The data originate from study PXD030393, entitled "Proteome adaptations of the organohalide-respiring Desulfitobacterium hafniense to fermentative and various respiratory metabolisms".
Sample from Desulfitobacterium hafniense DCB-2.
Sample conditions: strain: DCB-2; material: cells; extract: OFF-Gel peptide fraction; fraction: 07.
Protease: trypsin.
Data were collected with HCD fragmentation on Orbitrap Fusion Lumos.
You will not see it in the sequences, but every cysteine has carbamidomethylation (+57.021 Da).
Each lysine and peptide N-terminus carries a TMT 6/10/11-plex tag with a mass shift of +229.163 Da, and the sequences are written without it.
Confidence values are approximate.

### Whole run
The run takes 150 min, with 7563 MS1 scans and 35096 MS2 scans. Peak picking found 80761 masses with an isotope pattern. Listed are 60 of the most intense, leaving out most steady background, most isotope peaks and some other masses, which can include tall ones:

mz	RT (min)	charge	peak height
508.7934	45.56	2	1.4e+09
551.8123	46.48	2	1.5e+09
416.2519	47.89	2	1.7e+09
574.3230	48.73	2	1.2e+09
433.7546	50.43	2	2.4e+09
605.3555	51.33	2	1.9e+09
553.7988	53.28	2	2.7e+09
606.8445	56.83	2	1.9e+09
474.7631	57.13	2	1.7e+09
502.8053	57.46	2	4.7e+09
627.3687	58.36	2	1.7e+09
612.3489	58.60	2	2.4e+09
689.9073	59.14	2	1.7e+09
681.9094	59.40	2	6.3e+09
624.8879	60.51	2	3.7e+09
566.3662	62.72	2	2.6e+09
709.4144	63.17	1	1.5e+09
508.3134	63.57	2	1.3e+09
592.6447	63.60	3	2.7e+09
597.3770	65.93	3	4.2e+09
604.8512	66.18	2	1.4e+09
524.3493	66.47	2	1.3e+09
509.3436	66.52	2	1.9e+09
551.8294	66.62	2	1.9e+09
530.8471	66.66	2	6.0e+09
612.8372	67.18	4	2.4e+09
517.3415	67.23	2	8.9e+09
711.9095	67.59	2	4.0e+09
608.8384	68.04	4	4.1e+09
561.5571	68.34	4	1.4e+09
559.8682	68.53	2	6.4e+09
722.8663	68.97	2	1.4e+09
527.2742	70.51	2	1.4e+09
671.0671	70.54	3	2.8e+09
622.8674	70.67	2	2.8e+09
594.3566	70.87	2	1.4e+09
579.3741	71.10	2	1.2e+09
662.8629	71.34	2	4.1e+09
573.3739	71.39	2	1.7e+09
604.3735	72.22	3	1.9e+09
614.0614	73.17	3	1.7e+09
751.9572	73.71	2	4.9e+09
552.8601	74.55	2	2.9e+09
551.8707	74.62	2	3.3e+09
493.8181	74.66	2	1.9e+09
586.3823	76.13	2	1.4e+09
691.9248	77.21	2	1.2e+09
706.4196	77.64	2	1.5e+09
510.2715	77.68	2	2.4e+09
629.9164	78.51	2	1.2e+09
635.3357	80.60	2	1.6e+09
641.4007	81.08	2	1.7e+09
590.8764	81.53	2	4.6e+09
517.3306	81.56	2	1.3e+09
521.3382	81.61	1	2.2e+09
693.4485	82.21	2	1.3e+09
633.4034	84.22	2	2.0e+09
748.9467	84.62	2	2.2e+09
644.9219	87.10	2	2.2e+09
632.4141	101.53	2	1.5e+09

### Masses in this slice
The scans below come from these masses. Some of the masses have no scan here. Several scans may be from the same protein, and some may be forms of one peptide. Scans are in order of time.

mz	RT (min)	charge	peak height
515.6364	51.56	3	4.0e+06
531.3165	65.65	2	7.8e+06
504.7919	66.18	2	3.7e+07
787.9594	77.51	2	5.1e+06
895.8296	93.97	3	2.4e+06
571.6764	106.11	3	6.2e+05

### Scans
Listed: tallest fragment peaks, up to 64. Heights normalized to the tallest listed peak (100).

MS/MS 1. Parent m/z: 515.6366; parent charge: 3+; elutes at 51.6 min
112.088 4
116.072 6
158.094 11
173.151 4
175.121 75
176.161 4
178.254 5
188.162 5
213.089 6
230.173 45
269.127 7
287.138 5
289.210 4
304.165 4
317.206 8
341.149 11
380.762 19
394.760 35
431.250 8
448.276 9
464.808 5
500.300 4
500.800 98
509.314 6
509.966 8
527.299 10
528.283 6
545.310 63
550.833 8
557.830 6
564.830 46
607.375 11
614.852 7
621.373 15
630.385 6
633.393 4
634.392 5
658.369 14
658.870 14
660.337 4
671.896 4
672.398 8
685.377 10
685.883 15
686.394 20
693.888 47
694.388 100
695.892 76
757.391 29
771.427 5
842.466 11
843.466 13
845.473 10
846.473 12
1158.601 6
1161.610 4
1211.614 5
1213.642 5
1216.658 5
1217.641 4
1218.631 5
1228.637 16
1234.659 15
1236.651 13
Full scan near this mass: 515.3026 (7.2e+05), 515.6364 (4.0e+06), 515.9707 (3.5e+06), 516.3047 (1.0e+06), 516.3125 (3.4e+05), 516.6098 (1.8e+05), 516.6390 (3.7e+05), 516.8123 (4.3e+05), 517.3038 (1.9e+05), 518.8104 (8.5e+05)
Labelled peaks: {"y1 +R": 175.121, "y2 +E": 304.165, "y4 +QL": 545.310, "y5 +D": 660.337, "y6 +P": 757.391, "y7++ +K": 557.830, "y8++ +N": 614.852, "b1 +S": 317.206, "b2 +N": 431.250, "b3++ +K": 394.760, "b5++ +PD": 500.800, "b6++ +Q": 564.830, "b7++ +L": 621.373, "y1-NH3": 158.094, "y2-NH3": 287.138, "y4-H2O": 527.299, "y4-NH3": 528.283, "a1": 289.210, "precursor-NH3+++": 509.966, "int(PD)": 213.089, "int(PDQ)": 341.149, "R-NH3 immonium": 112.088, "tag ion": 230.173}
Peptide matches:
1. SNKPDQLER (very strong)
Source protein: Abi family protein (Dhaf_4658, B8FXQ4)

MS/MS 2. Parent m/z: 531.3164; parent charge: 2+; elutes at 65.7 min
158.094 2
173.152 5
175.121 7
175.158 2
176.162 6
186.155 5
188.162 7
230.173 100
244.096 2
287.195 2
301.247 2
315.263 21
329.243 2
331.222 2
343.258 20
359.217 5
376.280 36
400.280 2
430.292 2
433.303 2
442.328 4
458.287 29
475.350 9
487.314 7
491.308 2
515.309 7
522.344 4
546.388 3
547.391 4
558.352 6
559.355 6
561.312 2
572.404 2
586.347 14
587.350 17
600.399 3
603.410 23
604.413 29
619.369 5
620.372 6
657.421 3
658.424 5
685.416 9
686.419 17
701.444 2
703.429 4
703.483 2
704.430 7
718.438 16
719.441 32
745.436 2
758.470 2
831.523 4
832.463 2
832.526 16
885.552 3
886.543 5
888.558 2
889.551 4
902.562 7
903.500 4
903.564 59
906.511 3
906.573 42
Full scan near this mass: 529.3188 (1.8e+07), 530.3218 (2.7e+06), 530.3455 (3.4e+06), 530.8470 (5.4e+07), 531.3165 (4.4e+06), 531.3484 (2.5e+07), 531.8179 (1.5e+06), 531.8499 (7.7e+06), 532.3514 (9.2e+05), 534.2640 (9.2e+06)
Labelled peaks: {"y1 +R": 175.121, "b1 +G": 287.195, "b2 +L": 400.280, "b3 +S": 487.314, "b4 +I": 600.399, "b5 +T": 701.444, "b6 +G": 758.470, "y1-NH3": 158.094, "a4": 572.404, "tag ion": 230.173}
Peptide matches:
1. GLSITGER (strong)
Source protein: Abi family protein (Dhaf_4658, B8FXQ4)

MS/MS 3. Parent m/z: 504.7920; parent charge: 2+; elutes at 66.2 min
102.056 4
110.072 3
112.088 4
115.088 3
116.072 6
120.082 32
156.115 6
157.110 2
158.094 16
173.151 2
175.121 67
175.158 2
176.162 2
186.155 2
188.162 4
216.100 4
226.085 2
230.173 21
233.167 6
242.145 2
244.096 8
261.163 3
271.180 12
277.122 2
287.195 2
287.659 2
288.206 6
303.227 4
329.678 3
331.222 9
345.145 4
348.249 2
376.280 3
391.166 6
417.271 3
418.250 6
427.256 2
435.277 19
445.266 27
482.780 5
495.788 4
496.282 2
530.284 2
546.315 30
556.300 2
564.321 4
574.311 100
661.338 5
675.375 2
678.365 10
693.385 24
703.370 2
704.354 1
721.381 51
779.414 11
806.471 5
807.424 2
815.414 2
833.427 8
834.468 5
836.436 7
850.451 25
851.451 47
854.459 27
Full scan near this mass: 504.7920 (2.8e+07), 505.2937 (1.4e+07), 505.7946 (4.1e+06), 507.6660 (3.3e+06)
Labelled peaks: {"y1 +R": 175.121, "y2 +I": 288.206, "y3 +F": 435.277, "y4 +E": 564.321, "b1 +G": 287.195, "b3 +GT": 445.266, "b4 +E": 574.311, "b5 +F": 721.381, "b6 +I": 834.468, "y1-H2O": 157.110, "y1-NH3": 158.094, "y2-NH3": 271.180, "y3-NH3": 418.250, "y4-H2O": 546.315, "b3-H2O": 427.256, "b4-H2O": 556.300, "b5-H2O": 703.370, "a3": 417.271, "a5": 693.385, "a6": 806.471, "precursor-H2O++": 495.788, "precursor-NH3++": 496.282, "int(FI-CO)": 233.167, "int(FI)": 261.163, "int(EF)": 277.122, "E immonium": 102.056, "R-NH3 immonium": 112.088, "F immonium": 120.082, "tag ion": 230.173}
Peptide matches:
1. GGTEFIR (very strong)
Source protein: AbrB family transcriptional regulator (Dhaf_3590, B8FQS0)

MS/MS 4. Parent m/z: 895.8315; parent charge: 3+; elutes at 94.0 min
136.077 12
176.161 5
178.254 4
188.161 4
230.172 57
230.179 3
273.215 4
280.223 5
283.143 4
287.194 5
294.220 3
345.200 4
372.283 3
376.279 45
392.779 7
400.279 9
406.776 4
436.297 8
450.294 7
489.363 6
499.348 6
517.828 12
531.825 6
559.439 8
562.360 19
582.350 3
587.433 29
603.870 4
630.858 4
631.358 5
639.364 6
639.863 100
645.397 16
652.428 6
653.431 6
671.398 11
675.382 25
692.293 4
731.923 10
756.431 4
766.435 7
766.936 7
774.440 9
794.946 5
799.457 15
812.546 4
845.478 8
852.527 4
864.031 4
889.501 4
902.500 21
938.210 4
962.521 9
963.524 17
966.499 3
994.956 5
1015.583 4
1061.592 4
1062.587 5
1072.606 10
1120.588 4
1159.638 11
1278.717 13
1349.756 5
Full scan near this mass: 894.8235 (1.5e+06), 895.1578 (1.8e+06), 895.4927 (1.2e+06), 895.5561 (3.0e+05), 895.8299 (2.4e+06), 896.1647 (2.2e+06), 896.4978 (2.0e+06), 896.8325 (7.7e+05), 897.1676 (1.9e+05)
Labelled peaks: {"y1 +K": 376.279, "y2 +W": 562.360, "y6": 966.499, "b1 +K": 587.433, "b1++": 294.220, "b3 +PQ": 812.546, "b3++": 406.776, "b4++ +S": 450.294, "b5++ +Y": 531.825, "b6++ +T": 582.350, "b7 +D": 1278.717, "b7++": 639.863, "b8 +A": 1349.756, "b8++": 675.382, "b9++ +L": 731.923, "y3-CH4SO": 645.397, "y4-CH4SO": 774.440, "y5-CH4SO": 845.478, "y6-CH4SO": 902.500, "y7-CH4SO": 1015.583, "y8-CH4SO": 1072.606, "y9-CH4SO": 1159.638, "b7-H2O++": 630.858, "b10-H2O++": 766.435, "b11-H2O++": 794.946, "a1": 559.439, "int(PQSYTD)": 692.293, "Y immonium": 136.077, "tag ion": 230.172, "b7-H2O++ iso1": 631.358, "b10-H2O++ iso1": 766.936}
Peptide matches:
1. KPQSYTDALSGLGAEM[Oxidation]WK (very strong)
Source protein: AbrB family transcriptional regulator (Dhaf_3590, B8FQS0)

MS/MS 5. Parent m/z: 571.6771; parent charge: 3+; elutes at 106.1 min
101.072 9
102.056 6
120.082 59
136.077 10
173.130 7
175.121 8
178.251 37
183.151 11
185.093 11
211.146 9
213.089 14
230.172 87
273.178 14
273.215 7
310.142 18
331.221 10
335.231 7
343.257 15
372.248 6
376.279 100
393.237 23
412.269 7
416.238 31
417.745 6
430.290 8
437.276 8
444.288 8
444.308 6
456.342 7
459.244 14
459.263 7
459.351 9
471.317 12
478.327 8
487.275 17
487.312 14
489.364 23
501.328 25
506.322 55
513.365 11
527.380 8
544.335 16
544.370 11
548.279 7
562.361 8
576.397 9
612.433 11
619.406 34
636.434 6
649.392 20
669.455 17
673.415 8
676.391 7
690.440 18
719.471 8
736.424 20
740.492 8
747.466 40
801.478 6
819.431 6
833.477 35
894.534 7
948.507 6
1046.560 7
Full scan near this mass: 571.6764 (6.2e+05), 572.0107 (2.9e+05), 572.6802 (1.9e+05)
Labelled peaks: {"y1 +K": 376.279, "y2 +I": 489.364, "y3 +S": 576.397, "y4 +N": 690.440, "b1 +Y": 393.237, "b2 +L": 506.322, "b3 +L": 619.406, "b4 +Q": 747.466, "b5 +F": 894.534, "y4-NH3": 673.415, "y5-H2O": 801.478, "a2": 478.327, "a4": 719.471, "Q immonium": 101.072, "E immonium": 102.056, "F immonium": 120.082, "Y immonium": 136.077, "tag ion": 230.172}
Peptide matches:
1. YLLQFENSIK (very strong)
Source protein: Abi family protein (Dhaf_4658, B8FXQ4)

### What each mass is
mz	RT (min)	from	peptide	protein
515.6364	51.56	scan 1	SNKPDQLER	Abi family protein (B8FXQ4)
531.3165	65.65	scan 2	GLSITGER	Abi family protein (B8FXQ4)
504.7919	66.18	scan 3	GGTEFIR	AbrB family transcriptional regulator (B8FQS0)
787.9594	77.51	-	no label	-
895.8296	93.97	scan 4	KPQSYTDALSGLGAEM[Oxidation]WK	AbrB family transcriptional regulator (B8FQS0)
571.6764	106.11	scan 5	YLLQFENSIK	Abi family protein (B8FXQ4)

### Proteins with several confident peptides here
- Scans 1, 2 and 5: 3 peptides of Abi family protein (Dhaf_4658, B8FXQ4). These scans cover residues 18-25, 87-96 and 120-128 of its 317 residues.
- Scans 3 and 4: 2 peptides of AbrB family transcriptional regulator (Dhaf_3590, B8FQS0). These scans cover residues 52-69 and 73-79 of its 87 residues.